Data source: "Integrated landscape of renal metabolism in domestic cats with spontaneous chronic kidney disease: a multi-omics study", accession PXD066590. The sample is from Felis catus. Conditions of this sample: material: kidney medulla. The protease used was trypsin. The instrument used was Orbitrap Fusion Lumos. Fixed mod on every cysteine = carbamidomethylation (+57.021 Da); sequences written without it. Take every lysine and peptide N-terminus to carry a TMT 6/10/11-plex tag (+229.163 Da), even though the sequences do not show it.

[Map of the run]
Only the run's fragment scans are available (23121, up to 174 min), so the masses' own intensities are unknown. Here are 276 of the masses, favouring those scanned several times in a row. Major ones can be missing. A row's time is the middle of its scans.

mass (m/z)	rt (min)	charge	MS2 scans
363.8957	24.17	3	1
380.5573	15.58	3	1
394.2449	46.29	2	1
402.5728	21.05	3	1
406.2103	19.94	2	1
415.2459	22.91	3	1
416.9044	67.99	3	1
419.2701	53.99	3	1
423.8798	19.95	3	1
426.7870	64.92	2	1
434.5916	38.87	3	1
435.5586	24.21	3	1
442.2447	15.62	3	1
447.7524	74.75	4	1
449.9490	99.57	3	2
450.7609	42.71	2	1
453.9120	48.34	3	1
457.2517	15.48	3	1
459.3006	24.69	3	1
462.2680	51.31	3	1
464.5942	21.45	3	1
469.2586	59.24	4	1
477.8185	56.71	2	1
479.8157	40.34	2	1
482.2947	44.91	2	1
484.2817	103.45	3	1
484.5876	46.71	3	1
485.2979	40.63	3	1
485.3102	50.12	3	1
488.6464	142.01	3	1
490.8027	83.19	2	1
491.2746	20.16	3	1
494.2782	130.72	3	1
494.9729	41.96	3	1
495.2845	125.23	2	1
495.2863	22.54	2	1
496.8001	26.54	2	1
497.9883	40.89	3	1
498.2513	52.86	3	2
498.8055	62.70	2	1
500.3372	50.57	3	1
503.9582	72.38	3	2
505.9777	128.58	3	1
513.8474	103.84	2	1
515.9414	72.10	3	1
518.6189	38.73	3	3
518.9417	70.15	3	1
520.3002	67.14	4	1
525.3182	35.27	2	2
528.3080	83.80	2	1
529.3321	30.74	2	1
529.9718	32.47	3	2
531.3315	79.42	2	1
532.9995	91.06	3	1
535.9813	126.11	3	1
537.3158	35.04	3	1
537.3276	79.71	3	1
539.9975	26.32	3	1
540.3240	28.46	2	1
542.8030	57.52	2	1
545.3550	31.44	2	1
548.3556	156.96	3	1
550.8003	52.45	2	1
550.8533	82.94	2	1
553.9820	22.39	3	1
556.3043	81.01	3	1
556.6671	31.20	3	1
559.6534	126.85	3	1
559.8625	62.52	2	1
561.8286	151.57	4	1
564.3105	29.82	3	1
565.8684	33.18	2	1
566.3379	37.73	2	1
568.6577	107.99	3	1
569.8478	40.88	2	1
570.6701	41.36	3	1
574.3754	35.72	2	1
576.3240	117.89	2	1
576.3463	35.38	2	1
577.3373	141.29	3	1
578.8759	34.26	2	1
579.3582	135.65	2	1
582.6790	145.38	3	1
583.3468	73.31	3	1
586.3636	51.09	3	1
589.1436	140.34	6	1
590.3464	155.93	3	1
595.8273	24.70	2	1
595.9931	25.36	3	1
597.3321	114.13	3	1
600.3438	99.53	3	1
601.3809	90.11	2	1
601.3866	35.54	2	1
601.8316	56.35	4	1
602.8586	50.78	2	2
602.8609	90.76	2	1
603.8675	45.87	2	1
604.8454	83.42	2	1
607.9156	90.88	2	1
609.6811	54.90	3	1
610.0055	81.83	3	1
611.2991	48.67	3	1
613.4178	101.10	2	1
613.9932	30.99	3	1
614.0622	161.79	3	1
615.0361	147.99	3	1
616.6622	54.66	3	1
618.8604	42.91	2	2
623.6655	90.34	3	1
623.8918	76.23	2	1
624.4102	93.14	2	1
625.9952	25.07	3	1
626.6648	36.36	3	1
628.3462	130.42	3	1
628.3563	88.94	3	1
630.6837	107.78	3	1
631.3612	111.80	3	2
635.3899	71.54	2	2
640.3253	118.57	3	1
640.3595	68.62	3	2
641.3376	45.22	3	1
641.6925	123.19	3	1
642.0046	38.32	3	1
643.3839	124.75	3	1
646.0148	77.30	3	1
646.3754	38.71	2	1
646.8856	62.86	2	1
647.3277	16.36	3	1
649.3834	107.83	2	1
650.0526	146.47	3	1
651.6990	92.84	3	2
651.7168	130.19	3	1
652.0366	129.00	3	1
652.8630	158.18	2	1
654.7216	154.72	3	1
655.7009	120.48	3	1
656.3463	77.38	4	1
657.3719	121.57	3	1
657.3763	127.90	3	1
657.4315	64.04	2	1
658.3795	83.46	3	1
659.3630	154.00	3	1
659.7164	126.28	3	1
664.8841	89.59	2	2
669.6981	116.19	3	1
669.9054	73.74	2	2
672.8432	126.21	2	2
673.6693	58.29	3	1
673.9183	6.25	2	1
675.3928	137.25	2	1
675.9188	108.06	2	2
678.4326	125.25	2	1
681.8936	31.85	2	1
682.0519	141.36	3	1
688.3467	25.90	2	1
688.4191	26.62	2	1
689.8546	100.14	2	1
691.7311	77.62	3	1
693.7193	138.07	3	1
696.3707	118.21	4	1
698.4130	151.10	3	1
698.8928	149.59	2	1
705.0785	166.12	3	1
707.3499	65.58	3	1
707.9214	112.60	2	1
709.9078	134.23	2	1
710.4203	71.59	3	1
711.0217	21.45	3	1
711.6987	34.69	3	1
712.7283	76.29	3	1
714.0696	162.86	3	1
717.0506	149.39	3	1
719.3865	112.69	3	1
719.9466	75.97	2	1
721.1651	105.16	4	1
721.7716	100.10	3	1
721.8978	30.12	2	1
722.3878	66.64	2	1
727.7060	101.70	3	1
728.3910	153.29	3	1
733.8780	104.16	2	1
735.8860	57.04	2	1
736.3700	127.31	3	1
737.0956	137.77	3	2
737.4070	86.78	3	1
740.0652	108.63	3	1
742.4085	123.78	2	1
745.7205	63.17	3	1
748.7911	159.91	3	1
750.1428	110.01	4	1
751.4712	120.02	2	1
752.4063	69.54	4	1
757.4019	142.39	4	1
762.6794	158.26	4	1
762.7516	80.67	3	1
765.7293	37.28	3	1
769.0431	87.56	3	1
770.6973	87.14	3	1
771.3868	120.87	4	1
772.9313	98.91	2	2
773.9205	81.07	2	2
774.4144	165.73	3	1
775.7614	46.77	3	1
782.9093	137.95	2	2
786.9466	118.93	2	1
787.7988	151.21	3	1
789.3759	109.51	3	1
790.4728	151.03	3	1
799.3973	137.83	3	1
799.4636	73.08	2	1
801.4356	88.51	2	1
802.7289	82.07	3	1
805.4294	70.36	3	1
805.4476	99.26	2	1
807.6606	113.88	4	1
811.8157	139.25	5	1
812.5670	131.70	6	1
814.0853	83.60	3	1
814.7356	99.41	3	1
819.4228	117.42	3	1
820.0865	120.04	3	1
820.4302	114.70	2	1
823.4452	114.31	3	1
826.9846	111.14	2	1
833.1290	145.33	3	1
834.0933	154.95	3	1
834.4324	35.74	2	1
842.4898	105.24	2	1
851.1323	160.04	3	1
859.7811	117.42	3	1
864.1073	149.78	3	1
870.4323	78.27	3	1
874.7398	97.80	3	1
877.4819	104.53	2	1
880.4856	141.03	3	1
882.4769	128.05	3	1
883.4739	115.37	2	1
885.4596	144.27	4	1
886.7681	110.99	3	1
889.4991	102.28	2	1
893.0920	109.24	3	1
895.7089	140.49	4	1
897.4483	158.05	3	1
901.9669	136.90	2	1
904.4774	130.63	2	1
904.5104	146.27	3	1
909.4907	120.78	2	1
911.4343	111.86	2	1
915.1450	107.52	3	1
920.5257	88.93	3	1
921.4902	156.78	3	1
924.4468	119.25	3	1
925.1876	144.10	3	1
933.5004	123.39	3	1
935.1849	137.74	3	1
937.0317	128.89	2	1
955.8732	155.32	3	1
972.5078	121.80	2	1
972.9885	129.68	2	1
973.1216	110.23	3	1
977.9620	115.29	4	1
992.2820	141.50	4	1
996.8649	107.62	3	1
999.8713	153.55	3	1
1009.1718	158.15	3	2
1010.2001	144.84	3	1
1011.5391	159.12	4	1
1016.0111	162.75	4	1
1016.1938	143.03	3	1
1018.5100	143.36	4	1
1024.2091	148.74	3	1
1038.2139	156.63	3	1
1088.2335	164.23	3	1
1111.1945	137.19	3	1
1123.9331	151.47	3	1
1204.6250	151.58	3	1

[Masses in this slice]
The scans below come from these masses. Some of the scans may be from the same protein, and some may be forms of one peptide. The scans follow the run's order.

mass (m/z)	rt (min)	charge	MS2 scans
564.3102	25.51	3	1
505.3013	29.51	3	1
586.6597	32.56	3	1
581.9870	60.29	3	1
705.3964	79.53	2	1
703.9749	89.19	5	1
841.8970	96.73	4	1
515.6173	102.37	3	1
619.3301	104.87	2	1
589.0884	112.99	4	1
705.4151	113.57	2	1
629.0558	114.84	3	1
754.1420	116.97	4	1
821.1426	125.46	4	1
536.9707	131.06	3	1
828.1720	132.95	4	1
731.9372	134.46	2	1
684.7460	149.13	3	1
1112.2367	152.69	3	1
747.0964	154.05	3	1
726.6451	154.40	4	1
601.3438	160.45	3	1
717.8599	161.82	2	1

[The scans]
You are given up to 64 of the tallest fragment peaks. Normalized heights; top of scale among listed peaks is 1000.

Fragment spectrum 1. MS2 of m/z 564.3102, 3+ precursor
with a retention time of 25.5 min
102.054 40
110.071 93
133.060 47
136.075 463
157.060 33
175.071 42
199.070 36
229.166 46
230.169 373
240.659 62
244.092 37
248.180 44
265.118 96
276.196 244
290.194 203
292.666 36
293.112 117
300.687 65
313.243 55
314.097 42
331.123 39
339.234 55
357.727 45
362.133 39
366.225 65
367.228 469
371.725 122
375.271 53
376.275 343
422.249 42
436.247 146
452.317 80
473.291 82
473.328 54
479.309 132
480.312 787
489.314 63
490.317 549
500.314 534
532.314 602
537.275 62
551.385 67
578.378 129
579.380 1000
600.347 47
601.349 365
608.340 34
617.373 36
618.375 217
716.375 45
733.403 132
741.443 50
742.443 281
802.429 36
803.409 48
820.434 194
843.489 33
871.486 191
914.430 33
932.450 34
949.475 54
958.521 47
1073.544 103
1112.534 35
Assigned peaks:
376.275: y(1) +K
490.317: y(2) +N
618.375: y(3) +Q
733.403: y(4) +D
820.434: y(5) +S
949.475: y(6) +E
1112.534: y(7) +Y
367.228: b(1) +H
480.312: b(2) +L
240.659: b(2)^2
579.380: b(3) +V
290.194: b(3)^2
742.443: b(4) +Y
371.725: b(4)^2
871.486: b(5) +E
436.247: b(5)^2
958.521: b(6) +S
1073.544: b(7) +D
537.275: b(7)^2
473.291: y(2)-NH3
601.349: y(3)-NH3
716.375: y(4)-NH3
802.429: y(5)-H2O
803.409: y(5)-NH3
932.450: y(6)-NH3
339.234: a(1)
452.317: a(2)
551.385: a(3)
843.489: a(5)
244.092: int DQ
265.118: int YE-CO
293.112: int YE
331.123: int SDQ
102.054: imm E
110.071: imm H
136.075: imm Y
230.169: whole tag
Leading candidate: HLVYESDQNK
Confidence in the match: 0.99
Source protein: Calumenin (CALU, A0ABI7WYY8)

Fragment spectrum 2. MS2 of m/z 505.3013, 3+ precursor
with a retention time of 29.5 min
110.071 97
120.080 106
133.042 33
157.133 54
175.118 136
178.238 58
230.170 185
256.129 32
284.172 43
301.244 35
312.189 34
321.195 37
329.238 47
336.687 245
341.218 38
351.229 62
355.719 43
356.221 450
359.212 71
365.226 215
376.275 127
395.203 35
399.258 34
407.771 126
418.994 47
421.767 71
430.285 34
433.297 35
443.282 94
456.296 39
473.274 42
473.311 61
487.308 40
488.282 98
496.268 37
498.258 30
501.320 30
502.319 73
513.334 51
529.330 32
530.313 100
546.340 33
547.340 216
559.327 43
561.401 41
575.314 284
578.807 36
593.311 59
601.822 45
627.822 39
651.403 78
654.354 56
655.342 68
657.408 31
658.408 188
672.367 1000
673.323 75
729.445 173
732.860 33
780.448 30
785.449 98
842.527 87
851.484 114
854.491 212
Assigned peaks: no ion series assigned
Leading candidate: unidentified

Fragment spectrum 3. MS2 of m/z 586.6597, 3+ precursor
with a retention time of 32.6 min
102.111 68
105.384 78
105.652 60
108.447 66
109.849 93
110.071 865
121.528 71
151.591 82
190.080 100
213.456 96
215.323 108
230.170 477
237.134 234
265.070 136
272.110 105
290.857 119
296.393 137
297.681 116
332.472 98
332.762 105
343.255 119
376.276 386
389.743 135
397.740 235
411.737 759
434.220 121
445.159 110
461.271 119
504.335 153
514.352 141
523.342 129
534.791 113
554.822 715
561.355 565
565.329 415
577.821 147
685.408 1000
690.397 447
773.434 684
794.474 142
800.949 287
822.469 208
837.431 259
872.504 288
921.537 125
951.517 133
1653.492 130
Assigned peaks:
376.276: y(1) +K
504.335: y(2) +Q
561.355: y(3) +G
690.397: y(4) +E
837.431: y(5) +M(+15.99)
343.255: b(1) +L
685.408: b(4) +QDV
822.469: b(5) +H
411.737: b(5)^2
921.537: b(6) +V
461.271: b(6)^2
534.791: b(7)^2 +M(+15.99)
773.434: y(5)-CH4SO
872.504: y(6)-CH4SO
794.474: a(5)
565.329: precursor-CH4SO^3
237.134: int VH
110.071: imm H
230.170: whole tag
Leading candidate: LQDVHVM(+15.99)EGQK
Confidence in the match: 0.99
Source protein: Myosin light chain kinase, smooth muscle (MYLK, A0ABI7XTJ0)

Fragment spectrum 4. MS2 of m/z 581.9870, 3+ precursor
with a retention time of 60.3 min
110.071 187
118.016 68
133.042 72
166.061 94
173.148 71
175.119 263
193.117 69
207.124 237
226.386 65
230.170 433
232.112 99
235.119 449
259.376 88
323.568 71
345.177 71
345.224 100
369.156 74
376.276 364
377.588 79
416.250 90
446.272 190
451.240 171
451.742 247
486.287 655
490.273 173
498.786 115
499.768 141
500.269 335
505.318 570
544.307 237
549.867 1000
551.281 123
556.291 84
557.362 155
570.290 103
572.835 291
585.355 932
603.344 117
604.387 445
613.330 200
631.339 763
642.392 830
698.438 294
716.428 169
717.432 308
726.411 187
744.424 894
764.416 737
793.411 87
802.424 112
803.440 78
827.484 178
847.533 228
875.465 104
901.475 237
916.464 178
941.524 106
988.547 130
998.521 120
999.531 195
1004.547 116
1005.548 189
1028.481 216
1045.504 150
Assigned peaks:
175.119: y(1) +R
345.224: y(3) +GI
446.272: y(4) +T
642.392: y(6) +PV
802.424: y(7) +C
916.464: y(8) +N
1045.504: y(9) +E
486.287: b(3) +GAQ
585.355: b(4) +V
698.438: b(5) +I
827.484: b(6) +E
941.524: b(7) +N
1028.481: y(9)-NH3
557.362: a(4)
133.042: imm C(cam)
230.170: whole tag
Leading candidate: GAQVIENCPVTGIR picked at isotope +1
Confidence in the match: 0.99
Source protein: Sarcosine dehydrogenase (SARDH, A0ABI7VTS0)

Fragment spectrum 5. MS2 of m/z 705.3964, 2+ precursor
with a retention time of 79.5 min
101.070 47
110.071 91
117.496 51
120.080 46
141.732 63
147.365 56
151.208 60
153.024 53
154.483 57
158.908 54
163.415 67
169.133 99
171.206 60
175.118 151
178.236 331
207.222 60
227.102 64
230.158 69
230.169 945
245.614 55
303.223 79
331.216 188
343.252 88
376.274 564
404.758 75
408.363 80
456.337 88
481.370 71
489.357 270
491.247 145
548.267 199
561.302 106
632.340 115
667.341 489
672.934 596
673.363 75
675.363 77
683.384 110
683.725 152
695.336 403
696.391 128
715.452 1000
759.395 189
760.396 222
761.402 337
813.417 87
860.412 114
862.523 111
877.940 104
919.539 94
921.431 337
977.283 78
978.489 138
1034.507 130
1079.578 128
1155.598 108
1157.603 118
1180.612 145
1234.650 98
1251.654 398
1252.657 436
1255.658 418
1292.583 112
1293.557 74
Assigned peaks:
376.274: y(1) +K
489.357: y(2) +I
715.452: y(4) +PE
862.523: y(5) +F
919.539: y(6) +G
1079.578: y(7) +C
331.216: b(1) +T
491.247: b(2) +C
548.267: b(3) +G
695.336: b(4) +F
921.431: b(6) +PE
1034.507: b(7) +I
303.223: a(1)
667.341: a(4)
696.391: precursor-H2O^2
120.080: imm F
230.169: whole tag
Leading candidate: TCGFPEIK
Confidence in the match: 0.99
Source protein: Sushi domain-containing protein (LOC101085428, A0ABI7WAM4)

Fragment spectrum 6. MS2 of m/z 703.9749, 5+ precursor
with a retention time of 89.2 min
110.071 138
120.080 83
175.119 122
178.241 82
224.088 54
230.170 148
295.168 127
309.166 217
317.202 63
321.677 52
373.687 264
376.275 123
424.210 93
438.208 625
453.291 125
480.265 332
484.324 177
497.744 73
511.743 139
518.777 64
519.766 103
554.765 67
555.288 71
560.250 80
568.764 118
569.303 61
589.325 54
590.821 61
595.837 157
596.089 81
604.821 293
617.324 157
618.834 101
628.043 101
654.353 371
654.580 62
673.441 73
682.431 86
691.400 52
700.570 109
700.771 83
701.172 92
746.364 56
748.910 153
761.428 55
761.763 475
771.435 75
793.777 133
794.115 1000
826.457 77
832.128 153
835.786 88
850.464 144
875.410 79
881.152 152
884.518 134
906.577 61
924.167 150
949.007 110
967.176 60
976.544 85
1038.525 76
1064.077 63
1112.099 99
Assigned peaks:
175.119: y(1) +R
484.324: y(4) +PLV
771.435: y(7) +TGE
884.518: y(8) +I
850.464: y(13)^2
761.763: y(16)^3 +PKE
794.115: y(17)^3 +P
832.128: y(18)^3 +N
881.152: y(19)^3 +F
924.167: y(20)^3 +E
967.176: y(21)^3 +E
317.202: b(1) +S
480.265: b(2) +Y
617.324: b(3) +H
309.166: b(3)^2
746.364: b(4) +E
373.687: b(4)^2
875.410: b(5) +E
438.208: b(5)^2
511.743: b(6)^2 +F
568.764: b(7)^2 +N
560.250: b(7)-NH3^2
589.325: a(3)
700.570: precursor-NH3^5
110.071: imm H
120.080: imm F
230.170: whole tag
700.771: precursor-NH3^5 M+1
Leading candidate: SYHEEFNPPKEPMKDDITGEPLVR
Confidence in the match: 0.99
Source protein: Adenylate kinase 2, mitochondrial (AK2, A0ABI8AP21)

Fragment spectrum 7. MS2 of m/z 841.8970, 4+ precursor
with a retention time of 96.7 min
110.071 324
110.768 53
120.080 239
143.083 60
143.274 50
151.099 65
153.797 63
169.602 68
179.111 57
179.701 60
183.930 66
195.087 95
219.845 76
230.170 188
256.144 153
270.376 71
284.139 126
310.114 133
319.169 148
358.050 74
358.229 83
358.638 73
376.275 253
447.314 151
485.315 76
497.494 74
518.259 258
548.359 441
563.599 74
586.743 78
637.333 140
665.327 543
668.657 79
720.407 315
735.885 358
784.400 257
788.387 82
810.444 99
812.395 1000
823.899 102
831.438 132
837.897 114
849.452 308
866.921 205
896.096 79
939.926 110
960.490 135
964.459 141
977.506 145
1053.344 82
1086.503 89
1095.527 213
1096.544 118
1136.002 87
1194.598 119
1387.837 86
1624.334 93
Assigned peaks:
376.275: y(1) +K
447.314: y(2) +A
548.359: y(3) +T
720.407: y(5) +GD
849.452: y(6) +E
977.506: y(7) +Q
866.921: y(15)^2
358.229: b(1) +Q
518.259: b(2) +C
665.327: b(3) +F
812.395: b(4) +F
1095.527: b(6) +PW
1194.598: b(7) +V
831.438: y(6)-H2O
960.490: y(7)-NH3
637.333: a(3)
784.400: a(4)
195.087: int GH
256.144: int PW-CO
284.139: int PW
310.114: int N(+0.98)GH
110.071: imm H
120.080: imm F
230.170: whole tag
Leading candidate: QCFFPWVEN(+0.98)GHSASSGQTHQEGDTAK
Confidence in the match: 0.90
Runners-up: QCFFPWVENGHSASSGQ(+0.98)THQEGDTAK (0.05)
These differ only in where the modification sits.
Source protein: Sushi domain-containing protein (LOC101085428, A0ABI7WAM4)

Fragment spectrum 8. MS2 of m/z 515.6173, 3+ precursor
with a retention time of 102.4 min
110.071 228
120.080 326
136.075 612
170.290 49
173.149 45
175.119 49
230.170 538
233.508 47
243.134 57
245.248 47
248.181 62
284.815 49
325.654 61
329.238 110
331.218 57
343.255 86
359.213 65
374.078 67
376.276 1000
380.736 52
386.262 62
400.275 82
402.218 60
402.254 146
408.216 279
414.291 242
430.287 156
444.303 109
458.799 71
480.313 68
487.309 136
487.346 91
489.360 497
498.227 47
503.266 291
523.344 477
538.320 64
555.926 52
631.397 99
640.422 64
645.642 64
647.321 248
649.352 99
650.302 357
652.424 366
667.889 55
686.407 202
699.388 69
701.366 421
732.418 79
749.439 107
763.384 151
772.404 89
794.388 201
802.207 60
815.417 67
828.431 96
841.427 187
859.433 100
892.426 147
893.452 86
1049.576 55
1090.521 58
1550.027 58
Assigned peaks:
376.276: y(1) +K
523.344: y(2) +F
686.407: y(3) +Y
400.275: b(2) +GL
701.366: b(5) +DAD
772.404: b(6) +A
859.433: b(7) +S
841.427: b(7)-H2O
487.309: a(3)
120.080: imm F
136.075: imm Y
230.170: whole tag
Leading candidate: GLDADASYFK
Confidence in the match: 0.99
Source protein: Dehydrogenase/reductase 7 (DHRS7, A0ABI7ZD10)

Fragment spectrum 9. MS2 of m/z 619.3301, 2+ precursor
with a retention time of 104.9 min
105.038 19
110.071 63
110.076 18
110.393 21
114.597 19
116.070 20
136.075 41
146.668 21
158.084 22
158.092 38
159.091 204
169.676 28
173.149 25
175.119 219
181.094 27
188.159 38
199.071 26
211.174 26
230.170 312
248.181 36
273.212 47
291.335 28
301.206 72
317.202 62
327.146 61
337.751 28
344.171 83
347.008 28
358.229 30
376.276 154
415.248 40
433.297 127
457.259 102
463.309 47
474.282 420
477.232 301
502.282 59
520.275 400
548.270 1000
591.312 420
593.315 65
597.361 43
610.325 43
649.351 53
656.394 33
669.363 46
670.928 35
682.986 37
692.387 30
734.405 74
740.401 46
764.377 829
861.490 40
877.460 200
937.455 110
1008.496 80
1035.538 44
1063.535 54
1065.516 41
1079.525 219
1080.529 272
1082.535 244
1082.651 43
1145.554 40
Assigned peaks:
175.119: y(1) +R
474.282: y(3) +LW
937.455: y(8)
301.206: b(1) +A
358.229: b(2) +G
415.248: b(3) +G
502.282: b(4) +S
649.351: b(5) +F
764.377: b(6) +D
877.460: b(7) +L
1063.535: b(8) +W
158.092: y(1)-NH3
344.171: y(2)-NH3
457.259: y(3)-NH3
273.212: a(1)
610.325: precursor-H2O^2
159.091: imm W
230.170: whole tag
Leading candidate: AGGSFDLWR
Confidence in the match: 0.99
Source protein: Synaptogyrin (SYNGR2, A0ABI8A8G6)

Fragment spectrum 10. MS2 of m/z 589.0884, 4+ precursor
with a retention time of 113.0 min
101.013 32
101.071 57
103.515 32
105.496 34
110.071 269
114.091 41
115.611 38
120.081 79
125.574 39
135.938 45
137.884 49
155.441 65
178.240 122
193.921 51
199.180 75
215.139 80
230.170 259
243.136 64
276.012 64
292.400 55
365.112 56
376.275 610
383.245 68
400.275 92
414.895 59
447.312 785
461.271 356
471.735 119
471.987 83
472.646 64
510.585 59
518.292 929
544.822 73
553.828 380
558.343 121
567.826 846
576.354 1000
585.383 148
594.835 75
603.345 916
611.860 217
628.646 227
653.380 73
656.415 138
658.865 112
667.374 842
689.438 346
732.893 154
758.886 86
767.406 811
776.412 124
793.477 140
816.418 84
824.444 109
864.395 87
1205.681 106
Assigned peaks:
376.275: y(1) +K
447.312: y(2) +A
576.354: y(3) +E
689.438: y(4) +I
585.383: b(3) +ILE
656.415: b(4) +A
793.477: b(5) +H
461.271: b(6)^2 +Q
518.292: b(7)^2 +N
567.826: b(8)^2 +V
1205.681: b(9) +A
603.345: b(9)^2
667.374: b(10)^2 +Q
732.893: b(11)^2 +M
776.412: b(12)^2 +S
558.343: y(3)-H2O
594.835: b(9)-NH3^2
658.865: b(10)-NH3^2
767.406: b(12)-H2O^2
824.444: b(13)-NH3^2
215.139: int LE-CO
243.136: int LE
101.071: imm Q
110.071: imm H
230.170: whole tag
Leading candidate: ILEAHQNVAQMSLIEAK
Confidence in the match: 0.99
Source protein: PH domain-containing protein (FERMT2, A0ABI7WSG6)

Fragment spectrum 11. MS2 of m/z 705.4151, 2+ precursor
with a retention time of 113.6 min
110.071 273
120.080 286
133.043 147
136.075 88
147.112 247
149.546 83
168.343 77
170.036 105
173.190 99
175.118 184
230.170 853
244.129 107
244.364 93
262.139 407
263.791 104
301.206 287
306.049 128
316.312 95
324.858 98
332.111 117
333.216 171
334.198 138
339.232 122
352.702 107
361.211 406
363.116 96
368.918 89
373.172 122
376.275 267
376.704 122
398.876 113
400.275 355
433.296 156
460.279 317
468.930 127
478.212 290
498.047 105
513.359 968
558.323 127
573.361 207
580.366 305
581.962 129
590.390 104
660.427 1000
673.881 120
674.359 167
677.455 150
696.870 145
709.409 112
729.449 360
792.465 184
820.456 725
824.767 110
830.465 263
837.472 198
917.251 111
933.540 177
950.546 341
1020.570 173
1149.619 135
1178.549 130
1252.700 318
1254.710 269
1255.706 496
Assigned peaks:
376.275: y(1) +K
433.296: y(2) +G
580.366: y(3) +F
709.409: y(4) +E
837.472: y(5) +Q
950.546: y(6) +L
361.211: b(1) +M
460.279: b(2) +V
573.361: b(3) +L
830.465: b(5) +QE
333.216: a(1)
120.080: imm F
230.170: whole tag
Leading candidate: MVLQEFGK
Confidence in the match: 0.99
Source protein: Dehydrogenase/reductase 7 (DHRS7, A0ABI7ZD10)

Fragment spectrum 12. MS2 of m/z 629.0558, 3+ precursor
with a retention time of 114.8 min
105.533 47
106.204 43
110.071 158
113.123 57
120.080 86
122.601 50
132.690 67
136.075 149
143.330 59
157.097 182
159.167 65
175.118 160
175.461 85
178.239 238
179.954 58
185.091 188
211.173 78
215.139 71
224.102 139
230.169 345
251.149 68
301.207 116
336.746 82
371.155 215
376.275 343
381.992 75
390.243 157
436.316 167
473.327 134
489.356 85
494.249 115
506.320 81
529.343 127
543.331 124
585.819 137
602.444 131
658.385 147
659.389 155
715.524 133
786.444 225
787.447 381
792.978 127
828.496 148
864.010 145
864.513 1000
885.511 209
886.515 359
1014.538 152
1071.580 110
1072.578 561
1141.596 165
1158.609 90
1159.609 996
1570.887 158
Assigned peaks:
376.275: y(1) +K
489.356: y(2) +L
602.444: y(3) +L
715.524: y(4) +L
436.316: y(5)^2 +R
792.978: y(11)^2
301.207: b(1) +A
543.331: b(3) +LE
1014.538: b(7)
585.819: b(8)^2 +R
230.169: whole tag
Leading candidate: ALELENDRLLLK
Confidence in the match: 0.99
Source protein: Lamin B2 (LMNB2, A0ABI7YKX7)

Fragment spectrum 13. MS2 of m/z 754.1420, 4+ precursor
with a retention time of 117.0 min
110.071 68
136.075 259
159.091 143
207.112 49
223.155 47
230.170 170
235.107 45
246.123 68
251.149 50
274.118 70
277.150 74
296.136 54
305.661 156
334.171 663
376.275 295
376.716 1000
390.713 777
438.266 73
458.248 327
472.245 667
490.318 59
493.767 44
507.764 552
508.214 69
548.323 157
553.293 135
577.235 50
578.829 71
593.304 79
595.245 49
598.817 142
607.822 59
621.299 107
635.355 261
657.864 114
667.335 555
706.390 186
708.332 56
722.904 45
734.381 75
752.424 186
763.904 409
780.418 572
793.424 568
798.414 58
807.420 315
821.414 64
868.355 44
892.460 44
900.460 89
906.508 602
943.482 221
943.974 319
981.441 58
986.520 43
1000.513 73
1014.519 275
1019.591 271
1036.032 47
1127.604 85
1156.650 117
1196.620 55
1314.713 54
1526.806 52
Assigned peaks:
376.275: y(1) +K
548.323: y(3) +GD
635.355: y(4) +S
706.390: y(5) +A
793.424: y(6) +S
906.508: y(7) +L
1019.591: y(8) +L
1156.650: y(9) +H
578.829: y(9)^2
1314.713: y(11) +GT
657.864: y(11)^2
1526.806: y(13) +PD
763.904: y(13)^2
807.420: y(14)^2 +S
900.460: y(15)^2 +W
943.974: y(16)^2 +S
1000.513: y(17)^2 +I
1036.032: y(18)^2 +A
438.266: b(2) +AH
553.293: b(3) +D
277.150: b(3)^2
305.661: b(4)^2 +G
667.335: b(5) +G
334.171: b(5)^2
780.418: b(6) +I
390.713: b(6)^2
943.482: b(7) +Y
472.245: b(7)^2
1014.519: b(8) +A
507.764: b(8)^2
1127.604: b(9) +I
607.822: b(10)^2 +S
798.414: y(14)-H2O^2
1196.620: b(10)-H2O
598.817: b(10)-H2O^2
752.424: a(6)
986.520: a(8)
207.112: int YA-CO
223.155: int HL-CO
235.107: int YA
246.123: int SW-CO
251.149: int HL
274.118: int SW
296.136: int GTH
508.214: int PDGTH
621.299: int PDGTHL
110.071: imm H
136.075: imm Y
159.091: imm W
230.170: whole tag
Leading candidate: AHDGGIYAISWSPDGTHLLSASGDK
Confidence in the match: 0.99
Source protein: WD repeat domain 1 (WDR1, A0ABI7ZXA9)

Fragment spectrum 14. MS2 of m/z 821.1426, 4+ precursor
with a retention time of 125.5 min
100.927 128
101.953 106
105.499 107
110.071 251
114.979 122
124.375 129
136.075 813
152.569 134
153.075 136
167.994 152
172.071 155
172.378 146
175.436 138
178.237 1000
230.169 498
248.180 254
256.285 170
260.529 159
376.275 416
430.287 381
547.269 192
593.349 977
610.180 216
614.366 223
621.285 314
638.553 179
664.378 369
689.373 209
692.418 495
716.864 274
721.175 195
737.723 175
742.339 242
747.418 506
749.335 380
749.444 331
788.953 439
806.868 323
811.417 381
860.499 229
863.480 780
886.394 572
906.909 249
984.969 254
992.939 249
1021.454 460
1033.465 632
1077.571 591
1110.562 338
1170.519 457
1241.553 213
Assigned peaks:
749.335: y(7)
886.394: y(8) +H
1033.465: y(9) +F
1170.519: y(10) +H
1241.553: y(11) +A
621.285: y(11)^2
742.339: y(13)^2 +LE
806.868: y(14)^2 +E
906.909: y(16)^2 +AE
992.939: y(18)^2 +AT
1021.454: y(19)^2 +G
430.287: b(2) +SI
593.349: b(3) +Y
692.418: b(4) +V
749.444: b(5) +G
863.480: b(6) +N
1077.571: b(8) +VD
172.071: int GN
110.071: imm H
136.075: imm Y
230.169: whole tag
Leading candidate: SIYVGNVDYGATAEELEAHFHGCGSVNR
Confidence in the match: 0.99
Source protein: BCL2L2-PABPN1 readthrough (BCL2L2-PABPN1, A0ABI7YD02)

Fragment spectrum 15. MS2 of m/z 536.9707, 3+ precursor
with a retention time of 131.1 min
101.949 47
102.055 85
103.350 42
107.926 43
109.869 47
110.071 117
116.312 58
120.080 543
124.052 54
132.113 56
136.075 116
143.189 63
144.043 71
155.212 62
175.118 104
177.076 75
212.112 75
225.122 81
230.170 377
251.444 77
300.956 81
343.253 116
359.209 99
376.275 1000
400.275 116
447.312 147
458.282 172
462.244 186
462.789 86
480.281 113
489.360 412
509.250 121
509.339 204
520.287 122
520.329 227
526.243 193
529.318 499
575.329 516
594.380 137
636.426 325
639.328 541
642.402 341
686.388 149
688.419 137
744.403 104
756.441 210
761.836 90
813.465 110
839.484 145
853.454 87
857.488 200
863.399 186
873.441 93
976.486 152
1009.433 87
Assigned peaks:
175.118: y(1) +R
526.243: y(4) +FM(+15.99)G
639.328: y(5) +I
853.454: y(7) +TI
359.209: b(1) +E
458.282: b(2) +V
529.318: b(3) +A
642.402: b(4) +L
756.441: b(5) +N
857.488: b(6) +T
462.244: y(4)-CH4SO
575.329: y(5)-CH4SO
839.484: b(6)-H2O
102.055: imm E
120.080: imm F
230.170: whole tag
Leading candidate: EVALNTIIFM(+15.99)GR
Confidence in the match: 0.99
Source protein: Antithrombin-III (SERPINC1, P41361, Bos taurus), a common contaminant

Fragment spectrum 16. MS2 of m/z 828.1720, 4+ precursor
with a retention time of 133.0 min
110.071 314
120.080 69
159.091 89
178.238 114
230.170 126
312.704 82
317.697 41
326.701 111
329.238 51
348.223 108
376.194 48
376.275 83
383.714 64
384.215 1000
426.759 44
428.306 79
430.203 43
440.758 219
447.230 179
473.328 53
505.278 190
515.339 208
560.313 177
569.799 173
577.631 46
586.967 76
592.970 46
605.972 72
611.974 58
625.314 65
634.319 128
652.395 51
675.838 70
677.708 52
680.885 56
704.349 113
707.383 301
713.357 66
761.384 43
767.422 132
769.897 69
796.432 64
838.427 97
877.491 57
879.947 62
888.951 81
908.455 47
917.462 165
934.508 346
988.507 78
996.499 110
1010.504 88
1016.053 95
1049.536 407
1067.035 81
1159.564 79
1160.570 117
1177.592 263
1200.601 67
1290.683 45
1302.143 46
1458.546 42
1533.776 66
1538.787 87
Assigned peaks:
376.194: y(3) +SNR
447.230: y(4) +A
560.313: y(5) +I
707.383: y(6) +F
877.491: y(8) +GL
934.508: y(9) +G
1049.536: y(10) +N(+0.98)
1177.592: y(11) +Q
1290.683: y(12) +I
1533.776: y(14) +GW
329.238: b(1) +V
428.306: b(2) +V
515.339: b(3) +S
652.395: b(4) +H
326.701: b(4)^2
767.422: b(5) +D
384.215: b(5)^2
440.758: b(6)^2 +L
505.278: b(7)^2 +E
569.799: b(8)^2 +E
634.319: b(9)^2 +E
713.357: b(11)^2 +TG
1538.787: b(12) +L
769.897: b(12)^2
838.427: b(13)^2 +H
888.951: b(14)^2 +T
592.970: b(14)^3
917.462: b(15)^2 +G
611.974: b(15)^3
1010.504: b(16)^2 +W
1067.035: b(17)^2 +I
1302.143: b(22)^2
430.203: y(4)-NH3
1160.570: y(11)-NH3
317.697: b(4)-H2O^2
625.314: b(9)-H2O^2
675.838: b(10)-H2O^2
704.349: b(11)-H2O^2
879.947: b(14)-H2O^2
908.455: b(15)-H2O^2
110.071: imm H
120.080: imm F
159.091: imm W
230.170: whole tag
Leading candidate: VVSHDLEEETGLHTGWIQN(+0.98)GGLFIASNR
Confidence in the match: 0.99
Source protein: Sarcosine dehydrogenase (SARDH, A0ABI7VTS0)

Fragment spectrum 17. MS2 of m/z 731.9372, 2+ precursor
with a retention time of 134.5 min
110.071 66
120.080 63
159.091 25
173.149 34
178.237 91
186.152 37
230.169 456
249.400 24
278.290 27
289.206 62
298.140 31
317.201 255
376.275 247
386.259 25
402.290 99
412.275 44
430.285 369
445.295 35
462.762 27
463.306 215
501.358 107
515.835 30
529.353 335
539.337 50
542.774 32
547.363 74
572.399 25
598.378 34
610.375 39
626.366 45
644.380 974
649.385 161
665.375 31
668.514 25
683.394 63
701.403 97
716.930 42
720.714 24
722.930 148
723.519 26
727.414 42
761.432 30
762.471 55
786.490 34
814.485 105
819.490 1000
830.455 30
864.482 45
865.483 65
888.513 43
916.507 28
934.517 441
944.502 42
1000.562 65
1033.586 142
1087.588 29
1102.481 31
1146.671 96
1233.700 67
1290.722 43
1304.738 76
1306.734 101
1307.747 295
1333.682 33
Assigned peaks:
376.275: y(1) +K
463.306: y(2) +S
1033.586: y(7)
1146.671: y(8) +L
317.201: b(1) +S
430.285: b(2) +L
701.403: b(4) +DR
830.455: b(5) +E
1000.562: b(7) +VA
1087.588: b(8) +S
445.295: y(2)-H2O
412.275: b(2)-H2O
683.394: b(4)-H2O
289.206: a(1)
402.290: a(2)
722.930: precursor-H2O^2
230.169: whole tag
Leading candidate: SLDREVASK
Confidence in the match: 0.65
Source protein: Cadherin domain-containing protein (A0ABI8AD52), if the peptide is right

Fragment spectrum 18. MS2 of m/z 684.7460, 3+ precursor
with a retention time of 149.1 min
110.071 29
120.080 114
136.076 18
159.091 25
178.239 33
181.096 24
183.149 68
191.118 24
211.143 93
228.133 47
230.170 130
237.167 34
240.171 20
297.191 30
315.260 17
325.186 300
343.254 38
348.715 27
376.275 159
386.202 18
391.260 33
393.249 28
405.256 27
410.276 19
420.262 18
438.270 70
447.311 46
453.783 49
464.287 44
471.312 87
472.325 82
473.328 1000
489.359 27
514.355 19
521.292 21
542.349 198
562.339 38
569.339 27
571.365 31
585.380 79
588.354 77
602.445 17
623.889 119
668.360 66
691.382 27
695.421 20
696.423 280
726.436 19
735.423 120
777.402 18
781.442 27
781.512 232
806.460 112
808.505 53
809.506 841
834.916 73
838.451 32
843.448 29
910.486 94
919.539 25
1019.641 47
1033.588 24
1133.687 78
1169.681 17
Assigned peaks:
376.275: y(1) +K
473.328: y(2) +P
237.167: y(2)^2
588.354: y(3) +D
735.423: y(4) +F
806.460: y(5) +A
919.539: y(6) +L
1033.588: y(7) +N
343.254: b(1) +L
471.312: b(2) +Q
542.349: b(3) +A
696.423: b(5) +PG
809.506: b(6) +I
1019.641: b(8) +PL
1133.687: b(9) +N
315.260: a(1)
514.355: a(3)
781.512: a(6)
183.149: int IP-CO
211.143: int IP
228.133: int LN
325.186: int PLN
438.270: int IPLN
120.080: imm F
230.170: whole tag
Leading candidate: LQAPGIPLNLAFDPK
Confidence in the match: 0.99
Source protein: Endoglin (ENG, A0ABI8ALR9)

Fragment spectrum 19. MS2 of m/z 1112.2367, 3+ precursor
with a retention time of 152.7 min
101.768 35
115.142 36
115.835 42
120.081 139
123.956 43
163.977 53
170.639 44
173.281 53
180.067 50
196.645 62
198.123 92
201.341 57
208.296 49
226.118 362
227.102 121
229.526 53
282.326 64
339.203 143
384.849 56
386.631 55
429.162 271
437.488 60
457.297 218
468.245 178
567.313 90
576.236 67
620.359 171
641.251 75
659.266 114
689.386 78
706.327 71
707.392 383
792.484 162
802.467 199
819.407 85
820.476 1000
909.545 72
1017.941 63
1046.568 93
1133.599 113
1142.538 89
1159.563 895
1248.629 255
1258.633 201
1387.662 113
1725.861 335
Assigned peaks:
706.327: y(6)
819.407: y(7) +L
1159.563: y(10) +PGW
1258.633: y(11) +V
1387.662: y(12) +E
1725.861: y(15) +PQL
457.297: b(3) +AGV
620.359: b(4) +Y
707.392: b(5) +S
820.476: b(6) +L
1046.568: b(8) +PE
1133.599: b(9) +S
1248.629: b(10) +D
1142.538: y(10)-NH3
689.386: b(5)-H2O
802.467: b(6)-H2O
792.484: a(6)
198.123: int PQ-CO
226.118: int PQ
227.102: int PE
339.203: int LPQ
429.162: int PESD
468.245: int PQLE
567.313: int PQLEV
120.081: imm F
Leading candidate: AGVYSLPESDFTLPQLEVPGWLSSGHYR
Confidence in the match: 0.90
Source protein: MD-2-related lipid-recognition domain-containing protein (GM2A, A0ABI7ZVF6)

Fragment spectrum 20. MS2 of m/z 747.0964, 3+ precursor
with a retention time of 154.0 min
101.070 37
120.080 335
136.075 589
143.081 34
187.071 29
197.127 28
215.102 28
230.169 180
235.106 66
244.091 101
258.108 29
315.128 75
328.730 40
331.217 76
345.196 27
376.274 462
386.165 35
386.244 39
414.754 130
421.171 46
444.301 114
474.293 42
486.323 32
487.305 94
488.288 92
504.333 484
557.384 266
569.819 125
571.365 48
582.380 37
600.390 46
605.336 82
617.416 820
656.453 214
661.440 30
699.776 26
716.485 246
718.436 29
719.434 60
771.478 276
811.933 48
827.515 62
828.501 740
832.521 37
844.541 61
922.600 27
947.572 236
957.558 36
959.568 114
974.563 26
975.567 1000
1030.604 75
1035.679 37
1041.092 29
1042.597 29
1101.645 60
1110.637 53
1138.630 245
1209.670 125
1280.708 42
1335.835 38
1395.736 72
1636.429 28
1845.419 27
Assigned peaks:
376.274: y(1) +K
617.416: y(3) +QL
716.485: y(4) +V
1101.645: y(7) +QQE
1138.630: b(5)
569.819: b(5)^2
811.933: b(9)^2
600.390: y(3)-NH3
827.515: y(5)-H2O
828.501: y(5)-NH3
414.754: y(5)-NH3^2
1110.637: a(5)
258.108: int EQ
386.165: int QQE
486.323: int KQ
101.070: imm Q
136.075: imm Y
230.169: whole tag
Leading candidate: YEQMKQQEVQLK
Confidence in the match: 0.65
Runners-up: YEQMKQQEVLQK (0.15); YEQMKQEQVQLK (0.10)
These differ by one swap of neighbours.
Source protein: Taxilin gamma (TXLNG, A0ABI7W539), if the peptide is right

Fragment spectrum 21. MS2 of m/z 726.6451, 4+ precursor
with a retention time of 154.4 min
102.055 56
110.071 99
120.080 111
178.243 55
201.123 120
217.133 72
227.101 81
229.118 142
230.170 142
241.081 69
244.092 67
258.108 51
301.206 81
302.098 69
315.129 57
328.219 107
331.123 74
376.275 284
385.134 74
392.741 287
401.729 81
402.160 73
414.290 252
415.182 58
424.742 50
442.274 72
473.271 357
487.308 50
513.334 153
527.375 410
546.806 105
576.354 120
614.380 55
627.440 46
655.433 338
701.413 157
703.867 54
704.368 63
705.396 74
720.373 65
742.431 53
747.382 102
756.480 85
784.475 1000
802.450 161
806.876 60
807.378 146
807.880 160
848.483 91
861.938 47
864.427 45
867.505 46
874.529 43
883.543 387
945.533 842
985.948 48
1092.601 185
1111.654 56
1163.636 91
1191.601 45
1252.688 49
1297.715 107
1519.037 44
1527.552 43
Assigned peaks:
376.275: y(1) +K
513.334: y(2) +H
614.380: y(3) +T
701.413: y(4) +S
848.483: y(5) +F
424.742: y(5)^2
945.533: y(6) +P
473.271: y(6)^2
1092.601: y(7) +F
546.806: y(7)^2
1163.636: y(8) +A
703.867: y(10)^2 +NE
747.382: y(11)^2 +S
301.206: b(1) +A
414.290: b(2) +I
527.375: b(3) +L
655.433: b(4) +Q
784.475: b(5) +E
883.543: b(6) +V
1111.654: b(8) +LD
1297.715: b(10) +AD
627.440: a(4)
756.480: a(5)
201.123: int LS
229.118: int EV
244.092: int NE
258.108: int QE
302.098: int DAD
315.129: int NEA
331.123: int SNE
402.160: int SNEA
415.182: int LDAD
102.055: imm E
110.071: imm H
120.080: imm F
230.170: whole tag
704.368: y(10)^2 M+1
Leading candidate: AILQEVLDADLSNEAFPFSTHK
Confidence in the match: 0.99
Source protein: Sarcosine dehydrogenase (SARDH, A0ABI7VTS0)

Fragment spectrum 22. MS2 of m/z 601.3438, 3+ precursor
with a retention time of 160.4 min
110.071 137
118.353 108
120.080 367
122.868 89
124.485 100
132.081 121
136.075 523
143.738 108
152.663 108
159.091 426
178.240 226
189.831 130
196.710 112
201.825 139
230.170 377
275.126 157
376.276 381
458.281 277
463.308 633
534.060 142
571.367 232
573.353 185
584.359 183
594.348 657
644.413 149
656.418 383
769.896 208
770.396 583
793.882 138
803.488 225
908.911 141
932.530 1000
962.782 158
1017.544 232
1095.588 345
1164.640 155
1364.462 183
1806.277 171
Assigned peaks:
376.276: y(1) +K
463.308: y(2) +S
594.348: y(3) +M
656.418: b(4)
803.488: b(5) +F
932.530: b(6) +E
1095.588: b(7) +Y
120.080: imm F
136.075: imm Y
230.170: whole tag
Leading candidate: LELAFEYLMSK
Confidence in the match: 0.99
Source protein: Sorting nexin-17 (SNX17, A0ABI7X699)

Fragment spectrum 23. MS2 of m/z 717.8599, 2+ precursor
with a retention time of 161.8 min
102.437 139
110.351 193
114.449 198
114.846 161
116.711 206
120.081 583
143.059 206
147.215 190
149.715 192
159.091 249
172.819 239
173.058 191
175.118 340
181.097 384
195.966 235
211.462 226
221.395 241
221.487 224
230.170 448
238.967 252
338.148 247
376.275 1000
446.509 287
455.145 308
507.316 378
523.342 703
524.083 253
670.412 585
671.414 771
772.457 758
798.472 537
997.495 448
Assigned peaks: no ion series assigned
Leading candidate: unassigned

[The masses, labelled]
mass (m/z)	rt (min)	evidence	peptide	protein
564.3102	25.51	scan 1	HLVYESDQNK	CALU
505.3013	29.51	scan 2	unassigned	-
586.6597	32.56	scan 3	LQDVHVM(+15.99)EGQK	MYLK
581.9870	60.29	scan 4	GAQVIENCPVTGIR picked at isotope +1	SARDH
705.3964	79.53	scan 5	TCGFPEIK	Sushi domain-containing protein (A0ABI7WAM4)
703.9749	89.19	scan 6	SYHEEFNPPKEPMKDDITGEPLVR	AK2
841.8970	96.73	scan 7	QCFFPWVEN(+0.98)GHSASSGQTHQEGDTAK (site uncertain)	Sushi domain-containing protein (A0ABI7WAM4)
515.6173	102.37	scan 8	GLDADASYFK	DHRS7
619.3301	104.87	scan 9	AGGSFDLWR	SYNGR2
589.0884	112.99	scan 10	ILEAHQNVAQMSLIEAK	FERMT2
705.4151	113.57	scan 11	MVLQEFGK	DHRS7
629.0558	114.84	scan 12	ALELENDRLLLK	LMNB2
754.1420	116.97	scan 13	AHDGGIYAISWSPDGTHLLSASGDK	WDR1
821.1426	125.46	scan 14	SIYVGNVDYGATAEELEAHFHGCGSVNR	BCL2L2-PABPN1
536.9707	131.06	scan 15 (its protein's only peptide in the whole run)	EVALNTIIFM(+15.99)GR	SERPINC1 of Bos taurus, a contaminant (rests on one peptide)
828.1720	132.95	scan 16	VVSHDLEEETGLHTGWIQN(+0.98)GGLFIASNR	SARDH
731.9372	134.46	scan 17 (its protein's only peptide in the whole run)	SLDREVASK (uncertain)	Cadherin domain-containing protein (A0ABI8AD52), if the peptide is right (rests on one peptide)
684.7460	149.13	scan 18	LQAPGIPLNLAFDPK	ENG
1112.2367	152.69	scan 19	AGVYSLPESDFTLPQLEVPGWLSSGHYR	GM2A
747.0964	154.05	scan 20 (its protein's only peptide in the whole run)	YEQMKQQEVQLK (uncertain)	TXLNG, if the peptide is right (rests on one peptide)
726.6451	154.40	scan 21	AILQEVLDADLSNEAFPFSTHK	SARDH
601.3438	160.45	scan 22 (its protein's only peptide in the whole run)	LELAFEYLMSK	SNX17 (rests on one peptide)
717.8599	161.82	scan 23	unassigned	-

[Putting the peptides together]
- Scans 4, 16 and 21: 3 peptides of Sarcosine dehydrogenase (SARDH, A0ABI7VTS0). These scans cover residues 202-229, 298-311 and 762-783 of its 988 residues.
- Scans 5 and 7: 2 peptides of Sushi domain-containing protein (LOC101085428, A0ABI7WAM4). These scans cover residues 89-96 and 153-178 of its 340 residues.
- Scans 8 and 11: 2 peptides of Dehydrogenase/reductase 7 (DHRS7, A0ABI7ZD10). These scans cover residues 124-131 and 323-332 of its 339 residues.